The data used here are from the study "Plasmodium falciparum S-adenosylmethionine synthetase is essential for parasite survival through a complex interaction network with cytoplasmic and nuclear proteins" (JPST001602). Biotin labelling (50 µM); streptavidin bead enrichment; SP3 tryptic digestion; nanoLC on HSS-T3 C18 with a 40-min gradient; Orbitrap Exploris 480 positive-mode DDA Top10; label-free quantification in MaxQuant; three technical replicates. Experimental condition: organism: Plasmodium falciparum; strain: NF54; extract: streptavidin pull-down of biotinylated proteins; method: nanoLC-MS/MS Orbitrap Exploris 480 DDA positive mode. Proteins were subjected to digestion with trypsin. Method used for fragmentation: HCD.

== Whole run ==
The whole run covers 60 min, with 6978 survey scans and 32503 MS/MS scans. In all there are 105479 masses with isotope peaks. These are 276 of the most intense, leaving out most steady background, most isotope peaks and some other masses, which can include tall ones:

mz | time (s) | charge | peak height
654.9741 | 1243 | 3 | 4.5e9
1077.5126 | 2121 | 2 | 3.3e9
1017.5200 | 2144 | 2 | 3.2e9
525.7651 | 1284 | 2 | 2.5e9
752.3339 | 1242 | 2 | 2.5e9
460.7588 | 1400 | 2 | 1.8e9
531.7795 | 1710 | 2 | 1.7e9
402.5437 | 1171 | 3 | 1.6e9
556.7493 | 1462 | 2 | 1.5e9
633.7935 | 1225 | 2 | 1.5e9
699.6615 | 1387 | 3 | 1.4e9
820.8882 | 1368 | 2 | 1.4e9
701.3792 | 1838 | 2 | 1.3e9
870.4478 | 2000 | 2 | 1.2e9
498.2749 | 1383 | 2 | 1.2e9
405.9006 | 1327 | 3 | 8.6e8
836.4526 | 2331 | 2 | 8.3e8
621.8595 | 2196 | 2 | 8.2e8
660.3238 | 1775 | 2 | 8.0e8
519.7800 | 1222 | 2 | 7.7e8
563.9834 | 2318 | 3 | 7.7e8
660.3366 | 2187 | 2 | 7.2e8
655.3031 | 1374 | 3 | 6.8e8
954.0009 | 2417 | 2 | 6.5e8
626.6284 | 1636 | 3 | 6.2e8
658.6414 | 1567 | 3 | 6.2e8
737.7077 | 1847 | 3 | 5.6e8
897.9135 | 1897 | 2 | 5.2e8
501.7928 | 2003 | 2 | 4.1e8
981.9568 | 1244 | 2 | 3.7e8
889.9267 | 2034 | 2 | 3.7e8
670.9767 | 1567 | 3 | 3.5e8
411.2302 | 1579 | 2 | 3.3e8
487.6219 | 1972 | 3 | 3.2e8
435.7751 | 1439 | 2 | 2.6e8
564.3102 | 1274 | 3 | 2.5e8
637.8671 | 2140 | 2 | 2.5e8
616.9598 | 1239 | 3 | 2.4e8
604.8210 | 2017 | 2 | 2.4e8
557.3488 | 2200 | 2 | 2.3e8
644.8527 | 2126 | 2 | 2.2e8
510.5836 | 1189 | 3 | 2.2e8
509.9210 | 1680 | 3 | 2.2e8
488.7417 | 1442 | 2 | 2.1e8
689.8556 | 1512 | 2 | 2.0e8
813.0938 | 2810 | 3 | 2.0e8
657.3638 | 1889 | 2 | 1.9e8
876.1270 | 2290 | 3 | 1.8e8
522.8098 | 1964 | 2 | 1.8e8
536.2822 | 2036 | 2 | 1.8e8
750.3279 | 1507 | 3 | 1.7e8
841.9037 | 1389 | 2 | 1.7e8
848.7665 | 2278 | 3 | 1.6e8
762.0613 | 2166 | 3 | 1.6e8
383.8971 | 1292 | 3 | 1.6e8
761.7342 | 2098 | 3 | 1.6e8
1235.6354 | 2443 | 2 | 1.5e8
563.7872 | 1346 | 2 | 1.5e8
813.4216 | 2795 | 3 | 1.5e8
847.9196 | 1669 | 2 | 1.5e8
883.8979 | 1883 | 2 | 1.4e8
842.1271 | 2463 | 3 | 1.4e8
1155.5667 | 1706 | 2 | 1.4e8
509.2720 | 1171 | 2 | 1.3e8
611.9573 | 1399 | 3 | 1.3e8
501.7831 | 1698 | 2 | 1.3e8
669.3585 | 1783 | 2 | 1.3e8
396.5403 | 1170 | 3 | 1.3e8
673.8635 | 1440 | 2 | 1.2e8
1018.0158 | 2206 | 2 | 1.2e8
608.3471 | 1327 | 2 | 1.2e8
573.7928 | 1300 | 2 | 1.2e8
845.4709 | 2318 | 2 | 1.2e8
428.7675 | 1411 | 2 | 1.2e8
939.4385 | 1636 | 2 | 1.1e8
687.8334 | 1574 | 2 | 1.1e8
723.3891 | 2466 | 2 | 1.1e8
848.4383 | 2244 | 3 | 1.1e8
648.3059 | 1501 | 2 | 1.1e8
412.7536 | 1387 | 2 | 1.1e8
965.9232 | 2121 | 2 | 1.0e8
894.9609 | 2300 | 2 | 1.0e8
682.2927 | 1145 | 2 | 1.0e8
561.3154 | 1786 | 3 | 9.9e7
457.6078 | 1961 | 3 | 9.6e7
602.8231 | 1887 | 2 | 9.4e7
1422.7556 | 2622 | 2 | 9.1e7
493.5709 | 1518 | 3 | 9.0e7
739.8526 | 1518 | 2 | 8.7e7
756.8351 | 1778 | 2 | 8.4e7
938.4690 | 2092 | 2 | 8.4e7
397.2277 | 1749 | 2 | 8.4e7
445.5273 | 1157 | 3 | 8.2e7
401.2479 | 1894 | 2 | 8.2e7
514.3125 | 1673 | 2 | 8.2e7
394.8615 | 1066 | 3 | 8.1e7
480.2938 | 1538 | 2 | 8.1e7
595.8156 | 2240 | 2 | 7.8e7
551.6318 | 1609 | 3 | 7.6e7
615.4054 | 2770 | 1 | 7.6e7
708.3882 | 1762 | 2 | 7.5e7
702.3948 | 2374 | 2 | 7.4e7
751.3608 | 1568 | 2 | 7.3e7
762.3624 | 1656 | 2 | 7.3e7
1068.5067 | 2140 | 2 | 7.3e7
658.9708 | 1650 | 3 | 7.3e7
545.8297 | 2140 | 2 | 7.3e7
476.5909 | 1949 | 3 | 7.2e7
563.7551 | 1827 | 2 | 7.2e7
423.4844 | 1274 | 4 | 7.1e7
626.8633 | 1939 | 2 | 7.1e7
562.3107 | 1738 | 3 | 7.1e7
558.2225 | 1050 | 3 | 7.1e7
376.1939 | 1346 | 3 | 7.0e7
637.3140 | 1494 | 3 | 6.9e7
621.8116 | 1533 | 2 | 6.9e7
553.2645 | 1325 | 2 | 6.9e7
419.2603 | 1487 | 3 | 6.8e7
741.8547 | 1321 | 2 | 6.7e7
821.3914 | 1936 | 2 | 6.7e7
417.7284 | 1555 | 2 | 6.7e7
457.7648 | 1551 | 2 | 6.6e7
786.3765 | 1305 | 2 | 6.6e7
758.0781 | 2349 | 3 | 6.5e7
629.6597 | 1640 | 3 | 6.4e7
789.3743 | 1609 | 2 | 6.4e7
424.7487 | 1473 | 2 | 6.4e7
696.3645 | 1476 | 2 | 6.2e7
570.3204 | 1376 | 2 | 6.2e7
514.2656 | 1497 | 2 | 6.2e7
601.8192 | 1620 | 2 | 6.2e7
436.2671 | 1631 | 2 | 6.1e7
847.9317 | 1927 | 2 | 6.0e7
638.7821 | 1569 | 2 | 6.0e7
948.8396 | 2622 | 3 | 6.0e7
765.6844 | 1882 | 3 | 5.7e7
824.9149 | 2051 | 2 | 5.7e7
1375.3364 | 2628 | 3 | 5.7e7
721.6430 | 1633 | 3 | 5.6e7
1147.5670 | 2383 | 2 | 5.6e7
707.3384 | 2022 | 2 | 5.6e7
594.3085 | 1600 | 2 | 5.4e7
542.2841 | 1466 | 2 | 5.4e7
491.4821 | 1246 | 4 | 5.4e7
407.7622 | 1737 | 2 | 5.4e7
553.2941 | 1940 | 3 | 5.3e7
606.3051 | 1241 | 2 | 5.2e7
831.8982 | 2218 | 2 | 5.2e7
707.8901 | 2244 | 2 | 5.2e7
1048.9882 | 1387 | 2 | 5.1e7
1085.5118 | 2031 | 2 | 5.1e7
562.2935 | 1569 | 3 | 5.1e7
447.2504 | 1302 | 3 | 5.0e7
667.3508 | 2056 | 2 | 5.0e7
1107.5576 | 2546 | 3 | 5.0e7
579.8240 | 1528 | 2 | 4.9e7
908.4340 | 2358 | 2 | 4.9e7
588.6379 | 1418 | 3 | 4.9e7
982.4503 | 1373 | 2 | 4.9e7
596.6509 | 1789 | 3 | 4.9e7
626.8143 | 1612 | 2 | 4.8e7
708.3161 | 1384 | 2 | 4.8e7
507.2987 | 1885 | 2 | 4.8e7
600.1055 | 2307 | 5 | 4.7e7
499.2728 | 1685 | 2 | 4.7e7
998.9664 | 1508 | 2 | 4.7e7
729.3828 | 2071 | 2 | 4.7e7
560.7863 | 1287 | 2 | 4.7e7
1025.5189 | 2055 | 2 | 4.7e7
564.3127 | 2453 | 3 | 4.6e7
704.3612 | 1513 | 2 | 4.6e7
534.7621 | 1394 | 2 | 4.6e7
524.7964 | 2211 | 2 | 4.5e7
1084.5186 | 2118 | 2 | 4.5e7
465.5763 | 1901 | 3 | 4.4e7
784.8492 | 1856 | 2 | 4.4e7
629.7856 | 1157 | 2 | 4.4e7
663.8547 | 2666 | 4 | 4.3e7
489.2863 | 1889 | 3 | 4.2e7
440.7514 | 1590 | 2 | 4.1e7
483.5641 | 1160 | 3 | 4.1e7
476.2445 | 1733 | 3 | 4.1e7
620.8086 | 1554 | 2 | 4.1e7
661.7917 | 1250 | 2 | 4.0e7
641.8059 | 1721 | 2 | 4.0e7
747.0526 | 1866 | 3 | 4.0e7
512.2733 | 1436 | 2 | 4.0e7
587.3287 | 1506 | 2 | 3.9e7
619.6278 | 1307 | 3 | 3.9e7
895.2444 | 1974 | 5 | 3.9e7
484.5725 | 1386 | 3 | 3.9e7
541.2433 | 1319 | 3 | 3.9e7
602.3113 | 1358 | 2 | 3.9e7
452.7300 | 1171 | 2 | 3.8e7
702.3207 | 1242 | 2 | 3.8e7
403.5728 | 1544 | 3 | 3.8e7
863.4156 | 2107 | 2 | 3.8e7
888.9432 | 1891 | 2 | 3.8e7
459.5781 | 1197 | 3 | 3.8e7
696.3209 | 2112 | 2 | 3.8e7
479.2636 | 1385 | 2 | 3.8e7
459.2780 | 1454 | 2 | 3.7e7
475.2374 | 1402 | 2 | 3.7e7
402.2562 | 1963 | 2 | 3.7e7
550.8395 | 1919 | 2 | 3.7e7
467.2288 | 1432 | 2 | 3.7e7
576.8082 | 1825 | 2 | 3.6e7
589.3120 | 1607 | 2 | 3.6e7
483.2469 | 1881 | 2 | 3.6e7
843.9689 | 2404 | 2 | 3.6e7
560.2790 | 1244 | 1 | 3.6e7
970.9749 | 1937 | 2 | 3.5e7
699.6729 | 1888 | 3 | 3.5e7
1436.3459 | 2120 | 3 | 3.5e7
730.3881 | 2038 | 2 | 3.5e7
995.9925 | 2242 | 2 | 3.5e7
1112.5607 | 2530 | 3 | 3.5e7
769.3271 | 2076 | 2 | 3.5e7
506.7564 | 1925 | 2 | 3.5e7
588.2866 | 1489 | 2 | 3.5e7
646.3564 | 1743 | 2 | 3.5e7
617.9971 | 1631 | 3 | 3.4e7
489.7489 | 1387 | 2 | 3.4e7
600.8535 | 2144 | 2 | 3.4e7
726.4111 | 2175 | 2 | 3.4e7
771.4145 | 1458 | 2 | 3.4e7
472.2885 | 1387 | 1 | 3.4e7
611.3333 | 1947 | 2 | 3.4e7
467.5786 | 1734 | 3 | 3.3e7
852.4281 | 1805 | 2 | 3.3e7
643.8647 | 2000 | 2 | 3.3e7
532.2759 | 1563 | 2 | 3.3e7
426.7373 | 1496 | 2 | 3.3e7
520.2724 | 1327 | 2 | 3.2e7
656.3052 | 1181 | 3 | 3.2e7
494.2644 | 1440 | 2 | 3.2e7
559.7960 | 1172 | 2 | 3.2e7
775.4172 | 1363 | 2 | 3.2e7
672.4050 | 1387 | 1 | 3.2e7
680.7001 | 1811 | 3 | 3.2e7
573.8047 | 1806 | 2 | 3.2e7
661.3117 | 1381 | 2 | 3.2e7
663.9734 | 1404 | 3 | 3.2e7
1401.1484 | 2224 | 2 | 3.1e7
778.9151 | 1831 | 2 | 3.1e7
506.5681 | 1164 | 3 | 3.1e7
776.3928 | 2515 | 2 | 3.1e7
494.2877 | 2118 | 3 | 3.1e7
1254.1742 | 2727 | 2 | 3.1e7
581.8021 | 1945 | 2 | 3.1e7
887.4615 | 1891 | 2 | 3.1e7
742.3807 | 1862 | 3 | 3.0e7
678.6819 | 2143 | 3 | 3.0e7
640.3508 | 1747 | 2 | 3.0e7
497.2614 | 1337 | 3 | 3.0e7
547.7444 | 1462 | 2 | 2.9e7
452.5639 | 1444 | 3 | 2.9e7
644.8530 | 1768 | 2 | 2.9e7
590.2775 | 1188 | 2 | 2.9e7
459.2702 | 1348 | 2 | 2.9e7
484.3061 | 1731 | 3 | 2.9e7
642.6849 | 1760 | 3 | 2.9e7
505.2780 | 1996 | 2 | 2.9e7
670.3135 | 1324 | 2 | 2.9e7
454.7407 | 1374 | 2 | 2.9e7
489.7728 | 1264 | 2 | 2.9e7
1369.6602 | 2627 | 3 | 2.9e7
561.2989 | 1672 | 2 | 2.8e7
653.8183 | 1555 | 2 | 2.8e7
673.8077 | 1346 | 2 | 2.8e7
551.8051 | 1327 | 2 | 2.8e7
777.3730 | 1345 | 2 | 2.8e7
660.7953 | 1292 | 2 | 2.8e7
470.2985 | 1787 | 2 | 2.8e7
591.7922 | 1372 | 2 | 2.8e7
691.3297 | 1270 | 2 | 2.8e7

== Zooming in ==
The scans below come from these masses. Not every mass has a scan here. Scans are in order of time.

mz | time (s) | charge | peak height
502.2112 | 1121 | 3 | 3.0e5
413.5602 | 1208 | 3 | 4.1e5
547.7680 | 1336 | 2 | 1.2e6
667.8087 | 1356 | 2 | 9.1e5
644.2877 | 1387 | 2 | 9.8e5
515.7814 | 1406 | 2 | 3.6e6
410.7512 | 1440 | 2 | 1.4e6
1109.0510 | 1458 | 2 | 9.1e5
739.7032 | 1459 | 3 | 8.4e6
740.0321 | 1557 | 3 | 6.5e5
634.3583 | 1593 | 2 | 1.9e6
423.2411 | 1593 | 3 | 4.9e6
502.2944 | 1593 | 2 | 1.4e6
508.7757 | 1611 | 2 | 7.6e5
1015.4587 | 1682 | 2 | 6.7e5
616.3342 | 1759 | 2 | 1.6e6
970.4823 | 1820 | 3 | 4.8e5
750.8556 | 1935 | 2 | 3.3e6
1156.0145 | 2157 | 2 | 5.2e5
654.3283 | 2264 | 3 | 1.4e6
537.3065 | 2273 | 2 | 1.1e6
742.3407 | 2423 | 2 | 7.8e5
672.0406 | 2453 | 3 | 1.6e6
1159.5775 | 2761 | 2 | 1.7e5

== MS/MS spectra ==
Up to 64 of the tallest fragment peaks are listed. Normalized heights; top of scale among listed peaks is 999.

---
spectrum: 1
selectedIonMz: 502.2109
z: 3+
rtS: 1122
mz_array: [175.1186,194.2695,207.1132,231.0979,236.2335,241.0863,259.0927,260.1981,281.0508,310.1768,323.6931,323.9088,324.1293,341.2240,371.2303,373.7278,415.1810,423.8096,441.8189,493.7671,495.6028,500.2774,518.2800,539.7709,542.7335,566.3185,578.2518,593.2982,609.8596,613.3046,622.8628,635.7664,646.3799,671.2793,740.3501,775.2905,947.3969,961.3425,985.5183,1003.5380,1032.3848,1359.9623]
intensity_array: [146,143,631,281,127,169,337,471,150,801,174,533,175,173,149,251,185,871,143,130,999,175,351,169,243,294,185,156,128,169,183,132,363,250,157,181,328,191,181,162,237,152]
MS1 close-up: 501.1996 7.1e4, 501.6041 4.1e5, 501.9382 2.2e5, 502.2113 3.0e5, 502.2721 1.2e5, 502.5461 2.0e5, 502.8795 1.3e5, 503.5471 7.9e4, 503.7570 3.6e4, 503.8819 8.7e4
What each peak is: a_2 at 207.1132 | y_2 at 310.1768 | internal-DAH at 324.1293 | y_8^2 at 542.7335 | y_9^2 at 578.2518 | y_10^2 at 635.7664 | y_11^2 at 671.2793 | y_7 at 947.3969
Top hit: YADAHNC(cam)TFDYK [0.95]

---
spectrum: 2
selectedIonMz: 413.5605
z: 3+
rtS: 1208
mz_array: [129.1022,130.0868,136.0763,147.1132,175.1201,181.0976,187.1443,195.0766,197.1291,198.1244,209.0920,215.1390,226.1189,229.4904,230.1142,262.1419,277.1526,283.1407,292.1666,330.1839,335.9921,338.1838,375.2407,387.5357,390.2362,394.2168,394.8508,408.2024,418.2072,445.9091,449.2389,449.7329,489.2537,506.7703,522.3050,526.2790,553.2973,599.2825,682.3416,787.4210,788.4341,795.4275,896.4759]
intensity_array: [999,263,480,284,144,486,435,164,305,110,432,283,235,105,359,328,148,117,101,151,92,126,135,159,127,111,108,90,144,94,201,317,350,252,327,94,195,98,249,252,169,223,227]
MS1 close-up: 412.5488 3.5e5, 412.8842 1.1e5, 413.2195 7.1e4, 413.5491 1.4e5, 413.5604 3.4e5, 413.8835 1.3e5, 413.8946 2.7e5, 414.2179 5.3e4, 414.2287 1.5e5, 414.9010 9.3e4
What each peak is: y_1-H2O at 129.1022 | y_1-NH3 at 130.0868 | Y immonium at 136.0763 | y_1 at 147.1132 | b_2 at 230.1142 | y_2 at 262.1419 | y_4^2 at 277.1526 | y_3 at 390.2362 | y_4 at 553.2973 | y_5 at 682.3416 | y_6 at 795.4275 | y_7 at 896.4759
Top hit: TQITIEYKN(deam)K [0.99]

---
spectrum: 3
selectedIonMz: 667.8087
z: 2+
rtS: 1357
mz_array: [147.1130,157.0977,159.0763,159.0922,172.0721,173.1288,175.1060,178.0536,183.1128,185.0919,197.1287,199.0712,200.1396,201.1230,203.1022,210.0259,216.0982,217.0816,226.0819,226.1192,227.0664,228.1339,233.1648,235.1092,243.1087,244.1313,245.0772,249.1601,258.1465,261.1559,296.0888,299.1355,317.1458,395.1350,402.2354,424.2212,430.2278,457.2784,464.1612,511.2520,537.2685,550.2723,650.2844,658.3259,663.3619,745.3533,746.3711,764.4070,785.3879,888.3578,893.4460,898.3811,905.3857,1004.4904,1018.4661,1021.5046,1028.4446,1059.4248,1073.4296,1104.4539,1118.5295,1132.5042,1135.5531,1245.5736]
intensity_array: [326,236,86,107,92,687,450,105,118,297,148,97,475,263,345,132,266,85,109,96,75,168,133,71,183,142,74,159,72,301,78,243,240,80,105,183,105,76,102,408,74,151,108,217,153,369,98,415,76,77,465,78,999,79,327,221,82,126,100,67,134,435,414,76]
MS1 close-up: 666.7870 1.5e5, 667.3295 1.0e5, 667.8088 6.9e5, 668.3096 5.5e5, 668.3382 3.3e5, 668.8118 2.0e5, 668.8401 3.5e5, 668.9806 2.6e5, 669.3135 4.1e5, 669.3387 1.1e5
What each peak is: y_1 at 147.1130 | a_2 at 175.1060 | b_2-H2O at 185.0919 | internal-NI-CO at 200.1396 | b_2 at 203.1022 | internal-TN at 216.0982 | internal-NI at 228.1339 | internal-SF at 235.1092 | y_2-NH3 at 244.1313 | y_2 at 261.1559 | b_3-H2O at 299.1355 | b_3 at 317.1458 | a_4 at 402.2354 | y_3 at 424.2212 | b_4 at 430.2278 | y_4 at 511.2520 | y_5 at 658.3259 | y_6 at 745.3533 | y_7-NH3 at 888.3578 | y_7 at 905.3857 | y_8 at 1018.4661 | y_9 at 1132.5042
Top hit: TTNIC(cam)SFSYNK [0.99]
Another precursor seems to contribute: TVNQETLNNFR, 2+, precursor 668.34. Ions: b_2 at 201.1230 | y_4 at 550.2723 | y_5 at 663.3619 | y_6 at 764.4070 | y_7 at 893.4460 | y_8 at 1021.5046 | y_9 at 1135.5531

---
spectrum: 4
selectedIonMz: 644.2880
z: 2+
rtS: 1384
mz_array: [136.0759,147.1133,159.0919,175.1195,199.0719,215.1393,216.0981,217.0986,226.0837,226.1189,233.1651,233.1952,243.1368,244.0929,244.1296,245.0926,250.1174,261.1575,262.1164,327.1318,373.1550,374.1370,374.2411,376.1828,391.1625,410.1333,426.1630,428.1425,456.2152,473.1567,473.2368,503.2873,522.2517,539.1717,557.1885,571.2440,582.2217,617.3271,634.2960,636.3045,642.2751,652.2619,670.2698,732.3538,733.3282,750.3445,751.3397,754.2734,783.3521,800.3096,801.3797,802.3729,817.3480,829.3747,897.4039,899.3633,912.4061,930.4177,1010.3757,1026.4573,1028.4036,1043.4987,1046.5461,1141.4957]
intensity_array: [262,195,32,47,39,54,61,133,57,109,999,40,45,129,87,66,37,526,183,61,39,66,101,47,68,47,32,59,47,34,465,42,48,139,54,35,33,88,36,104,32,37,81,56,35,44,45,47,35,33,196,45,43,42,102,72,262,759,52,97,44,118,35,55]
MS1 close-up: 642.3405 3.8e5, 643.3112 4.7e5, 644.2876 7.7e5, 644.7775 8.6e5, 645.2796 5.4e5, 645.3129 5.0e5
What each peak is: Y immonium at 136.0759 | y_1 at 147.1133 | y_2-H2O at 244.1296 | b_2-NH3 at 245.0926 | b_2 at 262.1164 | internal-PND at 327.1318 | b_3-H2O at 373.1550 | b_3-NH3 at 374.1370 | y_3 at 376.1828 | b_3 at 391.1625 | y_4-NH3 at 456.2152 | y_4 at 473.2368 | y_5 at 636.3045 | b_5 at 652.2619 | y_6-NH3 at 733.3282 | y_6 at 750.3445 | y_7 at 897.4039 | b_7 at 912.4061 | y_8 at 1026.4573
Top hit: FNEFNYPNDK [0.99]

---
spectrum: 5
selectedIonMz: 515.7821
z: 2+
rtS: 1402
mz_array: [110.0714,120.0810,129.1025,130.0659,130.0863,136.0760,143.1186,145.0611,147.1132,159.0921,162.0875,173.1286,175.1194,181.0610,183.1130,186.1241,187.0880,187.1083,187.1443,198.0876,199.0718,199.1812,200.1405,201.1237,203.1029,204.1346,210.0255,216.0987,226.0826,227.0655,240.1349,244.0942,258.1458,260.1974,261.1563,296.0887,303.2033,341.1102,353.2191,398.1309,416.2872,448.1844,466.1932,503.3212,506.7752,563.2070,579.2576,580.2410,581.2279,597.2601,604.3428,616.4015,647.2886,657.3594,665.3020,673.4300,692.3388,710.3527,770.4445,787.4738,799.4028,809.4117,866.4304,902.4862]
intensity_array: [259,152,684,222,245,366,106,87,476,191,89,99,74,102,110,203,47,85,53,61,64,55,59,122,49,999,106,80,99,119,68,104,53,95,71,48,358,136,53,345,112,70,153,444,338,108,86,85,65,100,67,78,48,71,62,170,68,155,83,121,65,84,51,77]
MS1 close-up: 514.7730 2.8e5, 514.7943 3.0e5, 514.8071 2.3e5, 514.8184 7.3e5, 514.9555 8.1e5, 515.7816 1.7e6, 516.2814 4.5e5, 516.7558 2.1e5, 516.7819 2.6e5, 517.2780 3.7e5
What each peak is: y_1-H2O at 129.1025 | y_1-NH3 at 130.0863 | y_1 at 147.1132 | internal-LS-CO at 173.1286 | internal-LS-H2O at 183.1130 | y_2-H2O at 186.1241 | y_2-NH3 at 187.1083 | internal-LS at 201.1237 | y_2 at 204.1346 | a_2 at 216.0987 | b_2-H2O at 226.0826 | b_2-NH3 at 227.0655 | internal-GLS-H2O at 240.1349 | b_2 at 244.0942 | internal-GLS at 258.1458 | y_3 at 303.2033 | b_3-NH3 at 341.1102 | b_4-NH3 at 398.1309 | y_4 at 416.2872 | y_5 at 503.3212 | precursor-H2O^2 at 506.7752 | b_6-H2O at 597.2601 | y_6 at 616.4015 | y_7 at 673.4300 | b_7-H2O at 710.3527 | y_8-NH3 at 770.4445 | y_8 at 787.4738 | b_8-H2O at 809.4117 | b_9-H2O at 866.4304 | y_9 at 902.4862
Top hit: QDNGLSLVGK [0.99]

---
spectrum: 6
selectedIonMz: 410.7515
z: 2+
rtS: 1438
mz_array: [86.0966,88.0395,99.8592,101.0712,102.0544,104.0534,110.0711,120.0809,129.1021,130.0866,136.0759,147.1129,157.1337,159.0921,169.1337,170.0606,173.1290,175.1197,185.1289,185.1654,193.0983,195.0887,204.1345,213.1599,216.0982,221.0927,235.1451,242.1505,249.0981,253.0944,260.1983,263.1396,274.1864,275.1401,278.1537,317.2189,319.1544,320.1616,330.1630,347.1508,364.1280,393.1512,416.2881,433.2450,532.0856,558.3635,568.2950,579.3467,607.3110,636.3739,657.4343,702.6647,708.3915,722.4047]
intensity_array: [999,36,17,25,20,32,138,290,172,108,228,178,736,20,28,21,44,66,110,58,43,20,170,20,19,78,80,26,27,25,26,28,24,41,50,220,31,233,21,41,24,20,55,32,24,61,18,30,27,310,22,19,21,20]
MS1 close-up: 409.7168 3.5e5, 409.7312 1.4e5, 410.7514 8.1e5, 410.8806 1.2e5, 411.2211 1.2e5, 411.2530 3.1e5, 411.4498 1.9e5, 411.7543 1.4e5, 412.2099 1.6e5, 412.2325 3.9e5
What each peak is: L/I immonium at 86.0966 | y_1-H2O at 129.1021 | y_1-NH3 at 130.0866 | Y immonium at 136.0759 | y_1 at 147.1129 | a_2 at 157.1337 | b_2 at 185.1289 | internal-VI-CO at 185.1654 | internal-GY-CO at 193.0983 | y_2 at 204.1345 | internal-VI at 213.1599 | internal-GY at 221.0927 | internal-YV-CO at 235.1451 | b_3 at 242.1505 | internal-YV at 263.1396 | y_3 at 317.2189 | internal-GYV at 320.1616 | y_4 at 416.2881 | internal-IGYV at 433.2450 | y_5 at 579.3467 | y_6 at 636.3739
Top hit: AIGYVIGK [0.99]

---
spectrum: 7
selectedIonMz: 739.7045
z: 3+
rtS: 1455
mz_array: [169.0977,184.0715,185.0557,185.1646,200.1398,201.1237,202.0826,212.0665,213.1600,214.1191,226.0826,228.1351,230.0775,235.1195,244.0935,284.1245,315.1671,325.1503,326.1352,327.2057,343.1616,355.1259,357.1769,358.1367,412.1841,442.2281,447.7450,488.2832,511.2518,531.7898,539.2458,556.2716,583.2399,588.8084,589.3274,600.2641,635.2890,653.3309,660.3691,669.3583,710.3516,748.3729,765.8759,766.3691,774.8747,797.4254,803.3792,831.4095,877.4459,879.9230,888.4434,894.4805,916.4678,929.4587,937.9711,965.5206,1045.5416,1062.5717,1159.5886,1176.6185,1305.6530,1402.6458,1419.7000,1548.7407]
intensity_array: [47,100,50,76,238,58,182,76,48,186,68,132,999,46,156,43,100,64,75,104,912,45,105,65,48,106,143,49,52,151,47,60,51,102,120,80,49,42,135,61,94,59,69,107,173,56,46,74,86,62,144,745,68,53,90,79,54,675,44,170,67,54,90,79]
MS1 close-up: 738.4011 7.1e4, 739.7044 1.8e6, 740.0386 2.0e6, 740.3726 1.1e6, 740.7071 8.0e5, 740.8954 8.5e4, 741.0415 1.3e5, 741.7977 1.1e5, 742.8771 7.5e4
What each peak is: internal-PA at 169.0977 | internal-IV-CO at 185.1646 | internal-NI-CO at 200.1398 | a_2 at 202.0826 | b_2-H2O at 212.0665 | internal-IV at 213.1600 | internal-VN at 214.1191 | internal-EN-H2O at 226.0826 | internal-NI at 228.1351 | b_2 at 230.0775 | internal-PH at 235.1195 | internal-EN at 244.0935 | a_3 at 315.1671 | b_3-H2O at 325.1503 | b_3-NH3 at 326.1352 | internal-IVN at 327.2057 | b_3 at 343.1616 | internal-NIE at 357.1769 | internal-NEN at 358.1367 | internal-ENPA at 412.1841 | b_4 at 442.2281 | y_8^2 at 447.7450 | y_4 at 488.2832 | y_10^2 at 531.7898 | b_5-NH3 at 539.2458 | b_5 at 556.2716 | y_11^2 at 588.8084 | y_5 at 589.3274 | internal-PHATNN at 635.2890 | y_12^2 at 653.3309 | y_6 at 660.3691 | b_6 at 669.3583 | y_13^2 at 710.3516 | y_14-H2O^2 at 765.8759 | y_14-NH3^2 at 766.3691 | y_14^2 at 774.8747 | y_7 at 797.4254 | y_15^2 at 831.4095 | y_8-NH3 at 877.4459 | y_16-NH3^2 at 879.9230 | y_16^2 at 888.4434 | y_8 at 894.4805 | y_17-NH3^2 at 929.4587 | y_17^2 at 937.9711 | y_9 at 965.5206 | y_10-NH3 at 1045.5416 | y_10 at 1062.5717 | y_11-NH3 at 1159.5886 | y_11 at 1176.6185 | y_12 at 1305.6530 | b_13-H2O at 1402.6458 | y_13 at 1419.7000 | y_14 at 1548.7407
Top hit: NDIVNIENENPAPHATNNIK [0.99]

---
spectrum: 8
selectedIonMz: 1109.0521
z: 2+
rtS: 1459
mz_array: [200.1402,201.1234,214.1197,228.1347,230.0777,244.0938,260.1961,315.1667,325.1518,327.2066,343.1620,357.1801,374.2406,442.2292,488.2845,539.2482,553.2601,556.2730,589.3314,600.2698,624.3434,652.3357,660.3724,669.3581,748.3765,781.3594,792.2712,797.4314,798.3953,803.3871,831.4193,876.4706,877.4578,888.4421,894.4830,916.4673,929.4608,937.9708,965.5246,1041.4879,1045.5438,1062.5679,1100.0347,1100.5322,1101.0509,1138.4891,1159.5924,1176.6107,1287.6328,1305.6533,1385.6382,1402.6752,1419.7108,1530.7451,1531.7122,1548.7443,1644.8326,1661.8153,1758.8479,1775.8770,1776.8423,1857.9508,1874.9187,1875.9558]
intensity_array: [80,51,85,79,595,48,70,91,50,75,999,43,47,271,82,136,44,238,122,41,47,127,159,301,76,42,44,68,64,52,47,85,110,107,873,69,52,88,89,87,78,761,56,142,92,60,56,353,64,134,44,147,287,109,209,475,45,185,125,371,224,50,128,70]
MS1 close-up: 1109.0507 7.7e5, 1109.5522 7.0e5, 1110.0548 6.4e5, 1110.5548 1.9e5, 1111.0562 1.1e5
Same neutral mass as scan 7, at another charge and at about the same time. Recurring here: that scan's y_10, y_11, y_12, y_13, y_14, y_15^2, y_16^2 and y_17^2.
What each peak is: internal-NI-CO at 200.1402 | internal-VN at 214.1197 | internal-NI at 228.1347 | b_2 at 230.0777 | internal-EN at 244.0938 | y_2 at 260.1961 | a_3 at 315.1667 | b_3-H2O at 325.1518 | b_3 at 343.1620 | internal-NIE at 357.1801 | y_3 at 374.2406 | b_4 at 442.2292 | y_4 at 488.2845 | b_5-NH3 at 539.2482 | b_5 at 556.2730 | y_5 at 589.3314 | b_6-NH3 at 652.3357 | y_6 at 660.3724 | b_6 at 669.3581 | b_7-NH3 at 781.3594 | y_7 at 797.4314 | b_7 at 798.3953 | y_15^2 at 831.4193 | y_8-H2O at 876.4706 | y_8-NH3 at 877.4578 | y_16^2 at 888.4421 | y_8 at 894.4830 | y_17-NH3^2 at 929.4608 | y_17^2 at 937.9708 | y_9 at 965.5246 | b_9 at 1041.4879 | y_10-NH3 at 1045.5438 | y_10 at 1062.5679 | precursor-H2O^2 at 1100.0347 | precursor-NH3^2 at 1100.5322 | b_10-NH3 at 1138.4891 | y_11-NH3 at 1159.5924 | y_11 at 1176.6107 | y_12-H2O at 1287.6328 | y_12 at 1305.6533 | b_13-H2O at 1402.6752 | y_13 at 1419.7108 | y_14-H2O at 1530.7451 | y_14-NH3 at 1531.7122 | y_14 at 1548.7443 | y_15 at 1661.8153 | y_16-NH3 at 1758.8479 | y_16 at 1775.8770 | y_17 at 1874.9187
Top hit: NDIVNIENENPAPHATNNIK [0.99]

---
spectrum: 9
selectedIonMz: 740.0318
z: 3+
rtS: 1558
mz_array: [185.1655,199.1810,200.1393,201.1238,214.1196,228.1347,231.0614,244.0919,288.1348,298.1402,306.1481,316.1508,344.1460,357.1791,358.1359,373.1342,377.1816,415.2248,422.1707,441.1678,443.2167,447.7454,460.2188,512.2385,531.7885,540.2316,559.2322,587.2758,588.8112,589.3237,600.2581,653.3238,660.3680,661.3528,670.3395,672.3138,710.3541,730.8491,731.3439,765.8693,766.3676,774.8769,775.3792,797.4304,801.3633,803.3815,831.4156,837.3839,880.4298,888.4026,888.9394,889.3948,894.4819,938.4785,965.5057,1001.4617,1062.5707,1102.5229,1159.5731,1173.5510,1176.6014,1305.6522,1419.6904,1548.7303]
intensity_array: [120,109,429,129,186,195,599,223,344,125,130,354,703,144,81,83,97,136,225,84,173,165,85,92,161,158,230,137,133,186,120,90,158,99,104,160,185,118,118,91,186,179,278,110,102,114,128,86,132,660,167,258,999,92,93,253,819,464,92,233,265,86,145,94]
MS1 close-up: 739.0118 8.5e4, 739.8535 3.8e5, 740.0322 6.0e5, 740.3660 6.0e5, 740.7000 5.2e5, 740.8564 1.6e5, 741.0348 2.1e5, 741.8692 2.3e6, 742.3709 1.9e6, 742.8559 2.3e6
Compared with scan 7, the neutral mass is about 0.98 Da heavier. Shared peaks include scan 7's y_11^2, y_12, y_12^2, y_13, y_13^2, y_14, y_14^2 and y_15^2. Moved by the same mass: that scan's b_2 to 231.0614, b_3 to 344.1460, b_4 to 443.2167, b_6 to 670.3395.
What each peak is: internal-NI-CO at 200.1393 | internal-VN at 214.1196 | internal-NI at 228.1347 | b_2 at 231.0614 | internal-EN at 244.0919 | a_3 at 316.1508 | b_3 at 344.1460 | internal-NIE at 357.1791 | internal-NEN at 358.1359 | internal-ENE at 373.1342 | b_4 at 443.2167 | y_8^2 at 447.7454 | y_10^2 at 531.7885 | b_5-NH3 at 540.2316 | y_11^2 at 588.8112 | y_5 at 589.3237 | y_12^2 at 653.3238 | y_6 at 660.3680 | b_6 at 670.3395 | y_13^2 at 710.3541 | y_14-H2O^2 at 765.8693 | y_14-NH3^2 at 766.3676 | y_14^2 at 774.8769 | y_14^2 M+1 at 775.3792 | y_7 at 797.4304 | y_15^2 at 831.4156 | y_8 at 894.4819 | y_9 at 965.5057 | y_10 at 1062.5707 | y_11-NH3 at 1159.5731 | y_11 at 1176.6014 | y_12 at 1305.6522 | y_13 at 1419.6904 | y_14 at 1548.7303
Top hit: N(deam)DIVNIENENPAPHATNNIK [0.95]

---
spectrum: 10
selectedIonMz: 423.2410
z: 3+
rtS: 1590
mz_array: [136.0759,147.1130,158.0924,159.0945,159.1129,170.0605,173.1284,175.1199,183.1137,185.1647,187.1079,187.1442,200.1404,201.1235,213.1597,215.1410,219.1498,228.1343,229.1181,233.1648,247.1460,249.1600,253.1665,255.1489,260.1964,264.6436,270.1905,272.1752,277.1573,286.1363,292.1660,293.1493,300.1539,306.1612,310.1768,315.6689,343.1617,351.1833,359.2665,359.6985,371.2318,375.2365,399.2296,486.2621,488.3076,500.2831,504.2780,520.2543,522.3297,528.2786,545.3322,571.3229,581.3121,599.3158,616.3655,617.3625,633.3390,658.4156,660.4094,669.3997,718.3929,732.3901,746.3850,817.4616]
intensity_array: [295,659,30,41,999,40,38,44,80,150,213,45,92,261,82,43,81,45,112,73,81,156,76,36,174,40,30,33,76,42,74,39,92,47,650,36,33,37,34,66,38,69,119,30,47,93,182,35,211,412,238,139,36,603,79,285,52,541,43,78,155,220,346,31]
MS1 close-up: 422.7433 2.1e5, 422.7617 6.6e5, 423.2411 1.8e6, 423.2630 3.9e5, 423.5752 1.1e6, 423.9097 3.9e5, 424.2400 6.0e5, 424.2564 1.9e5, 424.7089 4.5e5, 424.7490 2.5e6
What each peak is: Y immonium at 136.0759 | y_1 at 147.1130 | b_2-NH3 at 253.1665 | b_4^2 at 264.6436 | b_2 at 270.1905 | y_2-H2O at 292.1660 | y_2-NH3 at 293.1493 | y_2 at 310.1768 | a_4 at 500.2831 | y_4 at 522.3297 | b_4 at 528.2786 | a_5 at 571.3229 | b_5 at 599.3158 | y_5 at 669.3997 | a_6 at 718.3929 | b_6 at 746.3850
Top hit: LREEAFVIYK [0.99]

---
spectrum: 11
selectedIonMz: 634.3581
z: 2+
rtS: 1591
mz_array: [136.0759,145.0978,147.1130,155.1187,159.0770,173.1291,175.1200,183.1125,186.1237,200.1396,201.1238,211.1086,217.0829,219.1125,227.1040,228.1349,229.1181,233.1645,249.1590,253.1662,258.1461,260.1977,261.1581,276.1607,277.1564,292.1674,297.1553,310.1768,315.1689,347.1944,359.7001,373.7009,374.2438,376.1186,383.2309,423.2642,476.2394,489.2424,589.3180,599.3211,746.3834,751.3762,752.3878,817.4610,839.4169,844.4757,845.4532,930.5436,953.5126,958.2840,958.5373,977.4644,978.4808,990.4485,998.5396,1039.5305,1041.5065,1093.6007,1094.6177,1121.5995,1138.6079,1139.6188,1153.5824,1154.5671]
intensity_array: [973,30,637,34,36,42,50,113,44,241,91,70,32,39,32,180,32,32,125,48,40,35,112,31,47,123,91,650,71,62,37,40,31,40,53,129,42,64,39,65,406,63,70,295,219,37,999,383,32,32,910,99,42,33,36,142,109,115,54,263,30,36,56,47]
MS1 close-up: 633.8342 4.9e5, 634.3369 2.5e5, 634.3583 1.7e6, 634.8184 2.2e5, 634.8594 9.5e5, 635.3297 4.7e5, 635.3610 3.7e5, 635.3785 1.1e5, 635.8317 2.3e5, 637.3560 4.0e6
Same neutral mass as scan 10, in a different charge state and at about the same time. Shared peaks include that scan's b_5, b_6, y_1 and y_2.
What each peak is: Y immonium at 136.0759 | y_1 at 147.1130 | internal-AF at 219.1125 | internal-IY-CO at 249.1590 | b_2-NH3 at 253.1662 | internal-IY at 277.1564 | y_2-H2O at 292.1674 | y_2 at 310.1768 | y_3 at 423.2642 | b_5 at 599.3211 | b_6 at 746.3834 | a_7 at 817.4610 | b_7 at 845.4532 | a_8 at 930.5436 | b_8 at 958.5373 | a_9 at 1093.6007 | b_9 at 1121.5995
Top hit: LREEAFVIYK [0.99]
Another precursor seems to contribute: LNSISYLEAEK, 2+, precursor 633.83. Ions: b_2 at 228.1349 | b_3 at 315.1689 | y_3 at 347.1944 | y_4 at 476.2394 | y_5 at 589.3180 | y_6 at 752.3878 | y_7 at 839.4169 | y_9 at 1039.5305 | y_10 at 1153.5824

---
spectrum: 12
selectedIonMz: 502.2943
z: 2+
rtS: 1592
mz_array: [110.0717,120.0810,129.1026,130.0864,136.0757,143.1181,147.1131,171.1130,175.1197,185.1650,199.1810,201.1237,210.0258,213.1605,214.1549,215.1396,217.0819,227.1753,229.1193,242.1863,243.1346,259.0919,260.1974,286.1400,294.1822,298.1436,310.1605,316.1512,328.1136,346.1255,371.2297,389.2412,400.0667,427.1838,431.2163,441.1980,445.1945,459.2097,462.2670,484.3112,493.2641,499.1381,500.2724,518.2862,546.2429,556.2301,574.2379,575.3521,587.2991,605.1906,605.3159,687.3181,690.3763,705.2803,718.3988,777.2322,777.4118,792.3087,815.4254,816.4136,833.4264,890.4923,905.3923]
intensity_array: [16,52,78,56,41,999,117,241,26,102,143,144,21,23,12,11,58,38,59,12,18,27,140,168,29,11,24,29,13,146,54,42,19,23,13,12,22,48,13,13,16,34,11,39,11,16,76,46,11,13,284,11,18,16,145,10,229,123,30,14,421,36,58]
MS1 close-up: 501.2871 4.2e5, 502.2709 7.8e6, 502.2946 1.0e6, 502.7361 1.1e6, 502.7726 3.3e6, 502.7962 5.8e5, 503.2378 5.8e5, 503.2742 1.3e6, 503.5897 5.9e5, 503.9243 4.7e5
What each peak is: y_1 at 175.1197 | a_2 at 199.1810 | b_2 at 227.1753 | y_4 at 462.2670 | y_5 at 575.3521 | y_6 at 690.3763 | y_7 at 777.4118 | y_8 at 890.4923
Top hit: IISDLSLSR [0.90]

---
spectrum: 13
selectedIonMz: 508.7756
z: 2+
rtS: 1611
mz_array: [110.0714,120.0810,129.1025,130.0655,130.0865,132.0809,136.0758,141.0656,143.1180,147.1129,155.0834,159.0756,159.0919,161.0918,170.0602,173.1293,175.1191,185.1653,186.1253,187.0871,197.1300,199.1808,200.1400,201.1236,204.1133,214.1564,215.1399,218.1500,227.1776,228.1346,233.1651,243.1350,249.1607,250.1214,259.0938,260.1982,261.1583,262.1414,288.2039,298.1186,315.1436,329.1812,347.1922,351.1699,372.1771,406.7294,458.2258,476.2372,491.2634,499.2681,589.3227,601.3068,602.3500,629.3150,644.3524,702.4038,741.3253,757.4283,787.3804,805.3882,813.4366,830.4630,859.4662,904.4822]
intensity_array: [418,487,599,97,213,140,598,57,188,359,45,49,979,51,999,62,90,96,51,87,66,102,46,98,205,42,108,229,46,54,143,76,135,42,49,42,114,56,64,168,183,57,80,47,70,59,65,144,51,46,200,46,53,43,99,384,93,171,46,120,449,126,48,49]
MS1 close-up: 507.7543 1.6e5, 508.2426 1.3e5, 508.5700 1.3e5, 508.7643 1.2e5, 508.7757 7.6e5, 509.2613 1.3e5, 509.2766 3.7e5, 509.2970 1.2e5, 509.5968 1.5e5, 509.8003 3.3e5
What each peak is: y_1-H2O at 129.1025 | y_1-NH3 at 130.0865 | y_1 at 147.1129 | W immonium at 159.0919 | y_2-H2O at 200.1400 | y_2-NH3 at 201.1236 | y_2 at 218.1500 | b_2-NH3 at 298.1186 | b_2 at 315.1436 | y_3-H2O at 329.1812 | y_3 at 347.1922 | internal-IEE at 372.1771 | y_7-H2O^2 at 406.7294 | y_4-H2O at 458.2258 | y_4 at 476.2372 | y_5 at 589.3227 | y_6 at 702.4038 | y_7-NH3 at 813.4366 | y_7 at 830.4630
Top hit: WQIIEEAK [0.99]

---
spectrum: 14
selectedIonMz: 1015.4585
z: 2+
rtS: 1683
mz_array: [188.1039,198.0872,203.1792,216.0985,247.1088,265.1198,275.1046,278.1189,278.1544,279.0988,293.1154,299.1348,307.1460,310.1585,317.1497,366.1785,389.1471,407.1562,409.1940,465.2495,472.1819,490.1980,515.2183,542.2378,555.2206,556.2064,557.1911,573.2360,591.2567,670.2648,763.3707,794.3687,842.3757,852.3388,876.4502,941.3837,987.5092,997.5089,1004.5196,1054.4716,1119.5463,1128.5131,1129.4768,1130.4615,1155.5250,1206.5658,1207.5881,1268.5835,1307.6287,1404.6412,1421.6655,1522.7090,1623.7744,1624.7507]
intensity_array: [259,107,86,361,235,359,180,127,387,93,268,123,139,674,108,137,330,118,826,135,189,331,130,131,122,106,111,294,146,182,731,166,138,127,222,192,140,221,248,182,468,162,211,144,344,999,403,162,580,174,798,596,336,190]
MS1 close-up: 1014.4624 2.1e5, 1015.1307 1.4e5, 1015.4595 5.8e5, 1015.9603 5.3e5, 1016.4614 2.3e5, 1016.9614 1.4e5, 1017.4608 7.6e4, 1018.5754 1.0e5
What each peak is: internal-NT-CO at 188.1039 | internal-NT-H2O at 198.0872 | internal-NT at 216.0985 | a_2 at 265.1198 | b_2-H2O at 275.1046 | y_2 at 278.1544 | b_2 at 293.1154 | internal-NTT-H2O at 299.1348 | internal-NTT at 317.1497 | b_3-H2O at 389.1471 | b_3 at 407.1562 | y_3 at 409.1940 | b_4-H2O at 490.1980 | y_4 at 763.3707 | y_5 at 876.4502 | y_6 at 1004.5196 | y_7 at 1119.5463 | y_8 at 1206.5658 | y_9 at 1307.6287 | y_10-NH3 at 1404.6412 | y_10 at 1421.6655 | y_11 at 1522.7090 | y_12 at 1623.7744
Top hit: EYNTTNTSDQLK(bio)MMK [0.90]

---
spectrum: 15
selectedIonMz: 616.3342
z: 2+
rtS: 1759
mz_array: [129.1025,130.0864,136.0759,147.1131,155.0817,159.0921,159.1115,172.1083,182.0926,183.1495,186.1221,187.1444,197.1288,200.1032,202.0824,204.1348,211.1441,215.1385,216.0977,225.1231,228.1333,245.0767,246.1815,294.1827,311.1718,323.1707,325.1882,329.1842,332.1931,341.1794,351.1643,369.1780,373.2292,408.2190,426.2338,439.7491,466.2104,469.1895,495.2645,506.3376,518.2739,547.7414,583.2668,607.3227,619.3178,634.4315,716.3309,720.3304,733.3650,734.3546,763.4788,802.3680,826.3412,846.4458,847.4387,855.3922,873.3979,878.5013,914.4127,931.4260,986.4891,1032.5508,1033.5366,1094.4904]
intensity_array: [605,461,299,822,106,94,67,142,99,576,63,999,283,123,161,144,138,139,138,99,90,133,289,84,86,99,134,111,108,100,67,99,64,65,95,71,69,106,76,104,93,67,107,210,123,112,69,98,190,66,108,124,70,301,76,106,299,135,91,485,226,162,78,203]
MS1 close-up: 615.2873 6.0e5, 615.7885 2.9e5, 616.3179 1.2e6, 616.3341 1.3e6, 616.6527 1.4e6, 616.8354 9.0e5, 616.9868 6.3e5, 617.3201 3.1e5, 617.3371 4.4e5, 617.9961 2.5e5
What each peak is: y_1-H2O at 129.1025 | y_1-NH3 at 130.0864 | y_1 at 147.1131 | a_2 at 197.1288 | b_2 at 225.1231 | y_2 at 246.1815 | y_6-H2O^2 at 373.2292 | y_7^2 at 439.7491 | b_4 at 469.1895 | y_8-H2O^2 at 495.2645 | y_4 at 506.3376 | precursor-H2O^2 at 607.3227 | y_5 at 634.4315 | y_6 at 763.4788 | b_7-H2O at 855.3922 | b_7 at 873.3979 | y_7 at 878.5013 | b_8 at 986.4891
Top hit: (pyro)-QLEDEKFIVK [0.99]

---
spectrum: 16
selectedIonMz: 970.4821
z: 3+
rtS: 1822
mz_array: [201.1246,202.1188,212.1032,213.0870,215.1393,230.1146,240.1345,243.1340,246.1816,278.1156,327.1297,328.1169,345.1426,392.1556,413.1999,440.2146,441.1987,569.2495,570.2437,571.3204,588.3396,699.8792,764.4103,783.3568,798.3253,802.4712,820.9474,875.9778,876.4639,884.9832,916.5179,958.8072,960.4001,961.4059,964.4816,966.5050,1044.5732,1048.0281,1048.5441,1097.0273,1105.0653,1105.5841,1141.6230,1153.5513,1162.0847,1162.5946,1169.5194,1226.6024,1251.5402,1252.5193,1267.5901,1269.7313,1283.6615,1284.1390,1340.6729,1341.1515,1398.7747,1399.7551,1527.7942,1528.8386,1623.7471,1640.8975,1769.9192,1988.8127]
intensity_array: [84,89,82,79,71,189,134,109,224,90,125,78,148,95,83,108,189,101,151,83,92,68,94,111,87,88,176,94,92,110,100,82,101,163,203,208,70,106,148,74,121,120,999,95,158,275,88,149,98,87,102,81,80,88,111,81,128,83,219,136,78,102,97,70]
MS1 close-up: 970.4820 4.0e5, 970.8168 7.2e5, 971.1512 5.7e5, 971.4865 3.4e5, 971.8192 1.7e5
What each peak is: a_2 at 202.1188 | b_2-H2O at 212.1032 | b_2-NH3 at 213.0870 | internal-LT at 215.1393 | b_2 at 230.1146 | internal-LE at 243.1340 | y_2 at 246.1816 | internal-NY at 278.1156 | b_3-H2O at 327.1297 | b_3-NH3 at 328.1169 | b_3 at 345.1426 | internal-NNY at 392.1556 | b_4-H2O at 440.2146 | b_4-NH3 at 441.1987 | b_5-H2O at 569.2495 | b_5-NH3 at 570.2437 | y_10^2 at 571.3204 | y_5 at 588.3396 | y_12^2 at 699.8792 | y_13^2 at 764.4103 | b_7-NH3 at 798.3253 | y_7 at 802.4712 | y_14^2 at 820.9474 | y_15-H2O^2 at 875.9778 | y_15-NH3^2 at 876.4639 | y_15^2 at 884.9832 | y_8 at 916.5179 | b_8-H2O at 960.4001 | b_8-NH3 at 961.4059 | precursor-H2O^3 at 964.4816 | y_16^2 at 966.5050 | y_9 at 1044.5732 | y_17^2 at 1048.0281 | y_18^2 at 1105.0653 | y_10 at 1141.6230 | y_19-NH3^2 at 1153.5513 | y_19^2 at 1162.0847 | y_19^2 M+1 at 1162.5946 | y_20^2 at 1226.6024 | b_10-H2O at 1251.5402 | b_10-NH3 at 1252.5193 | b_21-NH3^2 at 1267.5901 | y_11 at 1269.7313 | y_22^2 at 1340.6729 | y_12 at 1398.7747 | y_13 at 1527.7942 | y_14 at 1640.8975
Top hit: QTDLENNYYQIEEKPQNLTNDIVK [0.99]

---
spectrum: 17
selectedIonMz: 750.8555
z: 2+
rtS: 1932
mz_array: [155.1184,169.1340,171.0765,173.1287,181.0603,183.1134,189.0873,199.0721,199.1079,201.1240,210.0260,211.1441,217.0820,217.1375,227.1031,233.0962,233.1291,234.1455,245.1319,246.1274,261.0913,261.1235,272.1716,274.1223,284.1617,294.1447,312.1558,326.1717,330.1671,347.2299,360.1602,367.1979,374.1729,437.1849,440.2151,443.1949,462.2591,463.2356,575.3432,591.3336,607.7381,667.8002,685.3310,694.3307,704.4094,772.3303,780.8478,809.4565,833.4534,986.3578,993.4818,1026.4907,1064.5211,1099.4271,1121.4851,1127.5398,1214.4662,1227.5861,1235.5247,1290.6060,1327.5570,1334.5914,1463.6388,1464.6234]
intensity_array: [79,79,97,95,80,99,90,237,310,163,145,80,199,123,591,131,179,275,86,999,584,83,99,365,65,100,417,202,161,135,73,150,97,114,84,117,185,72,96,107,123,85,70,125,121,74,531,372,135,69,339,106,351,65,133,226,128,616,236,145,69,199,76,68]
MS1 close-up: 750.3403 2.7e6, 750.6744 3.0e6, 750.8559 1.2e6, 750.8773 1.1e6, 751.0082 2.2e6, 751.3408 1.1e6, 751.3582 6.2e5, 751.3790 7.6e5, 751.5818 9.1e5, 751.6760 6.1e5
What each peak is: a_2 at 246.1274 | y_2 at 272.1716 | b_2 at 274.1223 | b_3 at 437.1849 | y_6 at 704.4094 | y_7 at 833.4534 | y_8 at 993.4818 | y_9 at 1064.5211 | y_10 at 1227.5861
Top hit: C(cam)IYAC(cam)ELTAFPR [0.99]

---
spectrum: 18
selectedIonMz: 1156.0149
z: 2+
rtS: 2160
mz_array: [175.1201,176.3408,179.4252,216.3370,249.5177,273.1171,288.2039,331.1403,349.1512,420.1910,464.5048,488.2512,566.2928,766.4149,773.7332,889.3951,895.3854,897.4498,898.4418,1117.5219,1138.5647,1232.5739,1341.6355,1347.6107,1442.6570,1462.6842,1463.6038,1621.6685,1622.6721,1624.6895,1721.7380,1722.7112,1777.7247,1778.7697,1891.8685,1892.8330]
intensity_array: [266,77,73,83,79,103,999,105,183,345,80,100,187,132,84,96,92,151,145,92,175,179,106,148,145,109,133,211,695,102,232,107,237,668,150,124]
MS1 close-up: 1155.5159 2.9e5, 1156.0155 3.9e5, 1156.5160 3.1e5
What each peak is: y_1 at 175.1201 | y_2 at 288.2039 | b_3-H2O at 331.1403 | b_3 at 349.1512 | b_4 at 420.1910 | y_4 at 566.2928 | y_6 at 766.4149 | y_7 at 897.4498 | y_9 at 1117.5219 | y_10 at 1232.5739 | y_11 at 1347.6107 | y_13 at 1622.6721 | y_14 at 1721.7380 | y_15 at 1778.7697 | y_16 at 1891.8685
Top hit: FSNALGVC(cam)DDN(deam)GYMSIYDIR [0.75]

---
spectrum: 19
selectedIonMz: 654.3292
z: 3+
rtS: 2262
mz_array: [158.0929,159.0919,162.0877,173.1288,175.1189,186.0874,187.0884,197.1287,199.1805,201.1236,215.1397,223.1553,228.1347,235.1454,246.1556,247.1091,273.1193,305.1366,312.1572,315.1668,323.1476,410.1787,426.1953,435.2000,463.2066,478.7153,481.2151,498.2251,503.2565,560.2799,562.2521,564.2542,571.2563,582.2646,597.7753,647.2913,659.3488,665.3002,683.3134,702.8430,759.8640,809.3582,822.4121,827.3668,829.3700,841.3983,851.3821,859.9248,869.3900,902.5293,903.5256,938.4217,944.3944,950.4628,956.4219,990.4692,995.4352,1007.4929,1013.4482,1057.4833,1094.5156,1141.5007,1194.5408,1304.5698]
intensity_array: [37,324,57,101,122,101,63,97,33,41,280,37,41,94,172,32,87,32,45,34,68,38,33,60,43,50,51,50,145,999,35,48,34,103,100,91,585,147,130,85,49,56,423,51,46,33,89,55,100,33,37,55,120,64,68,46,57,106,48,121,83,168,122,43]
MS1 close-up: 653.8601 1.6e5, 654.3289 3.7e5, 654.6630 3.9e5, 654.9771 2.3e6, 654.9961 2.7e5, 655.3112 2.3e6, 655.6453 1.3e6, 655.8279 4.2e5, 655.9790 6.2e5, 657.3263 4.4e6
What each peak is: y_1-NH3 at 158.0929 | y_1 at 175.1189 | a_2 at 215.1397 | b_3-H2O at 312.1572 | y_9^2 at 597.7753 | y_11^2 at 702.8430 | y_12^2 at 759.8640 | y_6 at 829.3700 | y_14^2 at 859.9248 | y_7 at 944.3944 | y_8 at 1057.4833 | y_9 at 1194.5408
Top hit: EISLNPLHIDMTQMYR [0.99]
Another precursor seems to contribute: NAHSATTWSGQYVGGAEAR, 3+, precursor 654.98. Ions: b_2 at 186.0874 | y_2 at 246.1556 | b_3 at 323.1476 | b_4 at 410.1787 | b_5 at 481.2151 | y_5 at 503.2565 | y_6 at 560.2799 | b_6 at 582.2646 | y_7 at 659.3488 | b_7 at 683.3134 | y_8 at 822.4121 | b_8 at 869.3900 | b_9 at 956.4219 | y_10 at 1007.4929 | b_10 at 1013.4482 | b_11 at 1141.5007 | b_12 at 1304.5698

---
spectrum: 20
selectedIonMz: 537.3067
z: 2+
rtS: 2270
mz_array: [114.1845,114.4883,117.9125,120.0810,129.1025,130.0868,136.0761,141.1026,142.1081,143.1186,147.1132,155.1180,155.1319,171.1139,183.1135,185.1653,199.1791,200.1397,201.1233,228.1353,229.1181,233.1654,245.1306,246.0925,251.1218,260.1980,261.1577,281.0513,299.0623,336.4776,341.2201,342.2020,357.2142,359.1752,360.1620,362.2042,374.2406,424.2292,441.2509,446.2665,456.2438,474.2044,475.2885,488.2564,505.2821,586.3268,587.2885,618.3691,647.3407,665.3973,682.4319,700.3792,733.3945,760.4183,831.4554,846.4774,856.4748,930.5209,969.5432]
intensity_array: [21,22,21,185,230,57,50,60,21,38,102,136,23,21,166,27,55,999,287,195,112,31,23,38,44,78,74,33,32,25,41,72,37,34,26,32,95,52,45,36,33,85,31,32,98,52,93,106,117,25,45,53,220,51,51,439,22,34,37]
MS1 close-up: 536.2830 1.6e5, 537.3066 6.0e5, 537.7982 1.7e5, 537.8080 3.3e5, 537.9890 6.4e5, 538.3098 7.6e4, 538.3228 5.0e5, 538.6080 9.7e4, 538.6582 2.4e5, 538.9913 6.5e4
What each peak is: y_1-H2O at 129.1025 | y_1-NH3 at 130.0868 | y_1 at 147.1132 | a_2 at 200.1397 | internal-LD-CO at 201.1233 | b_2 at 228.1353 | internal-LD at 229.1181 | internal-IM at 245.1306 | internal-MN at 246.0925 | y_2 at 260.1980 | b_3 at 341.2201 | internal-ILD at 342.2020 | y_3-NH3 at 357.2142 | internal-IMN at 359.1752 | internal-DIM at 360.1620 | y_3 at 374.2406 | b_4 at 456.2438 | internal-DIMN at 474.2044 | y_4-NH3 at 488.2564 | y_4 at 505.2821 | y_5 at 618.3691 | b_6 at 700.3792 | y_6 at 733.3945 | y_7 at 846.4774
Top hit: NILDIMNIK [0.99]
Another precursor seems to contribute: LKPPFVVALGDLTNK, 3+, precursor 537.99. Ions: y_2 at 261.1577 | y_3 at 362.2042 | y_4 at 475.2885 | y_6 at 647.3407 | b_6 at 682.4319 | y_7 at 760.4183 | y_8 at 831.4554

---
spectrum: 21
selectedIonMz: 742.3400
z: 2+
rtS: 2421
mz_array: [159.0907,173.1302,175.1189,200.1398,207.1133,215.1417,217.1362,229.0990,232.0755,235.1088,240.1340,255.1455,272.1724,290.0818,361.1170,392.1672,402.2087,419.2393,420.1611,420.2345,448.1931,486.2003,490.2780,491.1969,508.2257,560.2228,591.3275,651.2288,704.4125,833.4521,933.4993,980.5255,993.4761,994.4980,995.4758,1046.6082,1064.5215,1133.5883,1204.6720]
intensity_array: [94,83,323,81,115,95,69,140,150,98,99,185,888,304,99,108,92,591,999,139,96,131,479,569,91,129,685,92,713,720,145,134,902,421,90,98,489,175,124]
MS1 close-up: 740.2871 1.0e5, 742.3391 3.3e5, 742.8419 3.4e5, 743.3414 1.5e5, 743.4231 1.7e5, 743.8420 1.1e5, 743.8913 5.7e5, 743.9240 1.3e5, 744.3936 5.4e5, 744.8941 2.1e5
Relative to scan 17, this peptide measures about 17.03 Da lighter. Shared peaks include scan 17's y_2, y_6, y_7, y_8 and y_9. Moved by the same mass: scan 17's b_3 to 420.1611.
What each peak is: y_1 at 175.1189 | internal-YA-CO at 207.1133 | internal-LT at 215.1417 | a_2 at 229.0990 | internal-AC(cam) at 232.0755 | internal-YA at 235.1088 | y_2-NH3 at 255.1455 | y_2 at 272.1724 | internal-C(cam)E at 290.0818 | internal-AC(cam)E at 361.1170 | a_3 at 392.1672 | y_3-NH3 at 402.2087 | y_3 at 419.2393 | b_3 at 420.1611 | y_4 at 490.2780 | b_4 at 491.1969 | internal-IYAC(cam) at 508.2257 | y_5 at 591.3275 | b_5 at 651.2288 | y_6 at 704.4125 | y_7 at 833.4521 | y_8 at 993.4761 | y_9 at 1064.5215
Top hit: C(pyrocam)IYAC(cam)ELTAFPR [0.70]

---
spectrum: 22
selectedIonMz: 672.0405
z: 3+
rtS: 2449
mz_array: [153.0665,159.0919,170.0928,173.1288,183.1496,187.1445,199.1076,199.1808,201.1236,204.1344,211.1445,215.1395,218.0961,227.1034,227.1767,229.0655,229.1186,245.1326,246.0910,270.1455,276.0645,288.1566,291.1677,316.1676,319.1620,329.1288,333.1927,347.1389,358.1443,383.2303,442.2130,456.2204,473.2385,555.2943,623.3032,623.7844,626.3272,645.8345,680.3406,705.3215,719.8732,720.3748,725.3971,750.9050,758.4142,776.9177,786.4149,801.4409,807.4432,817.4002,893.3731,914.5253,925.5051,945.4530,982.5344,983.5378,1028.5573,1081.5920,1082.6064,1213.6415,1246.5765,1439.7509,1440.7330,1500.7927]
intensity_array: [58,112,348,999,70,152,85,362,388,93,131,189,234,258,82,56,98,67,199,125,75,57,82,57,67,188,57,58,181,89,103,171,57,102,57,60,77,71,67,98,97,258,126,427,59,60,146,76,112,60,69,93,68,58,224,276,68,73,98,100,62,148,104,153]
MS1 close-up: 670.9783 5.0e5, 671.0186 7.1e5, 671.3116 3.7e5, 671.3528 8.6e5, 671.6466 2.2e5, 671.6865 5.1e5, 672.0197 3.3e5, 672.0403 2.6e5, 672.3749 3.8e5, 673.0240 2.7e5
What each peak is: W immonium at 159.0919 | a_2 at 173.1288 | b_2 at 201.1236 | b_3-H2O at 270.1455 | b_3 at 288.1566 | y_2-NH3 at 316.1676 | y_2 at 333.1927 | b_4-H2O at 383.2303 | internal-PLFD at 473.2385 | y_10^2 at 645.8345 | y_12^2 at 750.9050 | y_6 at 786.4149 | y_13^2 at 807.4432 | y_7 at 914.5253 | b_16-H2O^2 at 925.5051 | y_8 at 1028.5573 | b_10-H2O at 1082.6064 | y_12 at 1500.7927
Top hit: SISIIPLFDNKPIDQWK [0.99]
Another precursor seems to contribute: IIC(cam)DTYGGWGAHGGGAFSGK, 3+, precursor 670.98. Ions: y_2 at 204.1344 | b_2 at 227.1767 | y_3 at 291.1677 | y_8 at 680.3406 | y_9 at 817.4002 | y_11 at 945.4530

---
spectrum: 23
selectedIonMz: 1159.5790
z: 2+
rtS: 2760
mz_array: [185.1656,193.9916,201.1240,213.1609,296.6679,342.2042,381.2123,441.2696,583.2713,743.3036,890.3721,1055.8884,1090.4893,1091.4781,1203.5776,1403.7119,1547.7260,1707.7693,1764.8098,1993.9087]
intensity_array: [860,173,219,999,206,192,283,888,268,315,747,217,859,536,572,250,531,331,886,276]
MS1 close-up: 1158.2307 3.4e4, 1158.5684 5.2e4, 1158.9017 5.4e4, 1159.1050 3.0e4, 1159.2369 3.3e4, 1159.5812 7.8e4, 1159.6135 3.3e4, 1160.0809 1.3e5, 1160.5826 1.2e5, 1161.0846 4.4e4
What each peak is: a_2 at 185.1656 | y_2-NH3 at 201.1240 | b_2 at 213.1609 | internal-LDI at 342.2042 | y_3 at 381.2123 | b_4 at 441.2696 | y_5 at 583.2713 | y_6 at 743.3036 | y_7 at 890.3721 | y_9 at 1090.4893 | y_10 at 1203.5776 | y_12 at 1403.7119 | y_14 at 1547.7260 | y_15 at 1707.7693 | y_16 at 1764.8098
Top hit: IVLDIGC(cam)GSSIISLFC(cam)SDYAK [0.99]

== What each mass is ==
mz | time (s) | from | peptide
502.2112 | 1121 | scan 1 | YADAHNC(cam)TFDYK
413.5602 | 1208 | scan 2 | TQITIEYKN(deam)K
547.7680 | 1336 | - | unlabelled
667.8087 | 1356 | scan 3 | TTNIC(cam)SFSYNK
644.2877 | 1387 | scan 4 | FNEFNYPNDK
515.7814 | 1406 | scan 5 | QDNGLSLVGK
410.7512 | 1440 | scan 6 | AIGYVIGK
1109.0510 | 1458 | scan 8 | NDIVNIENENPAPHATNNIK
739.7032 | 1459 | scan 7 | NDIVNIENENPAPHATNNIK
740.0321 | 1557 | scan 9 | N(deam)DIVNIENENPAPHATNNIK
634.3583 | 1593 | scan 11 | LREEAFVIYK
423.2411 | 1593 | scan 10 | LREEAFVIYK
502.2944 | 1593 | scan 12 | IISDLSLSR
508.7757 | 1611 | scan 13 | WQIIEEAK
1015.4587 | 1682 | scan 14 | EYNTTNTSDQLK(bio)MMK
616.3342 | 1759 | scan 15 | (pyro)-QLEDEKFIVK
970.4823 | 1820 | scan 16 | QTDLENNYYQIEEKPQNLTNDIVK
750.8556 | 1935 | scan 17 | C(cam)IYAC(cam)ELTAFPR
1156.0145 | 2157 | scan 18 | FSNALGVC(cam)DDN(deam)GYMSIYDIR (uncertain)
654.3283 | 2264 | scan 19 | EISLNPLHIDMTQMYR
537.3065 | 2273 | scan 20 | NILDIMNIK
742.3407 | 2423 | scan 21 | C(pyrocam)IYAC(cam)ELTAFPR (uncertain)
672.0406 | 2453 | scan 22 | SISIIPLFDNKPIDQWK
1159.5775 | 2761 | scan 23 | IVLDIGC(cam)GSSIISLFC(cam)SDYAK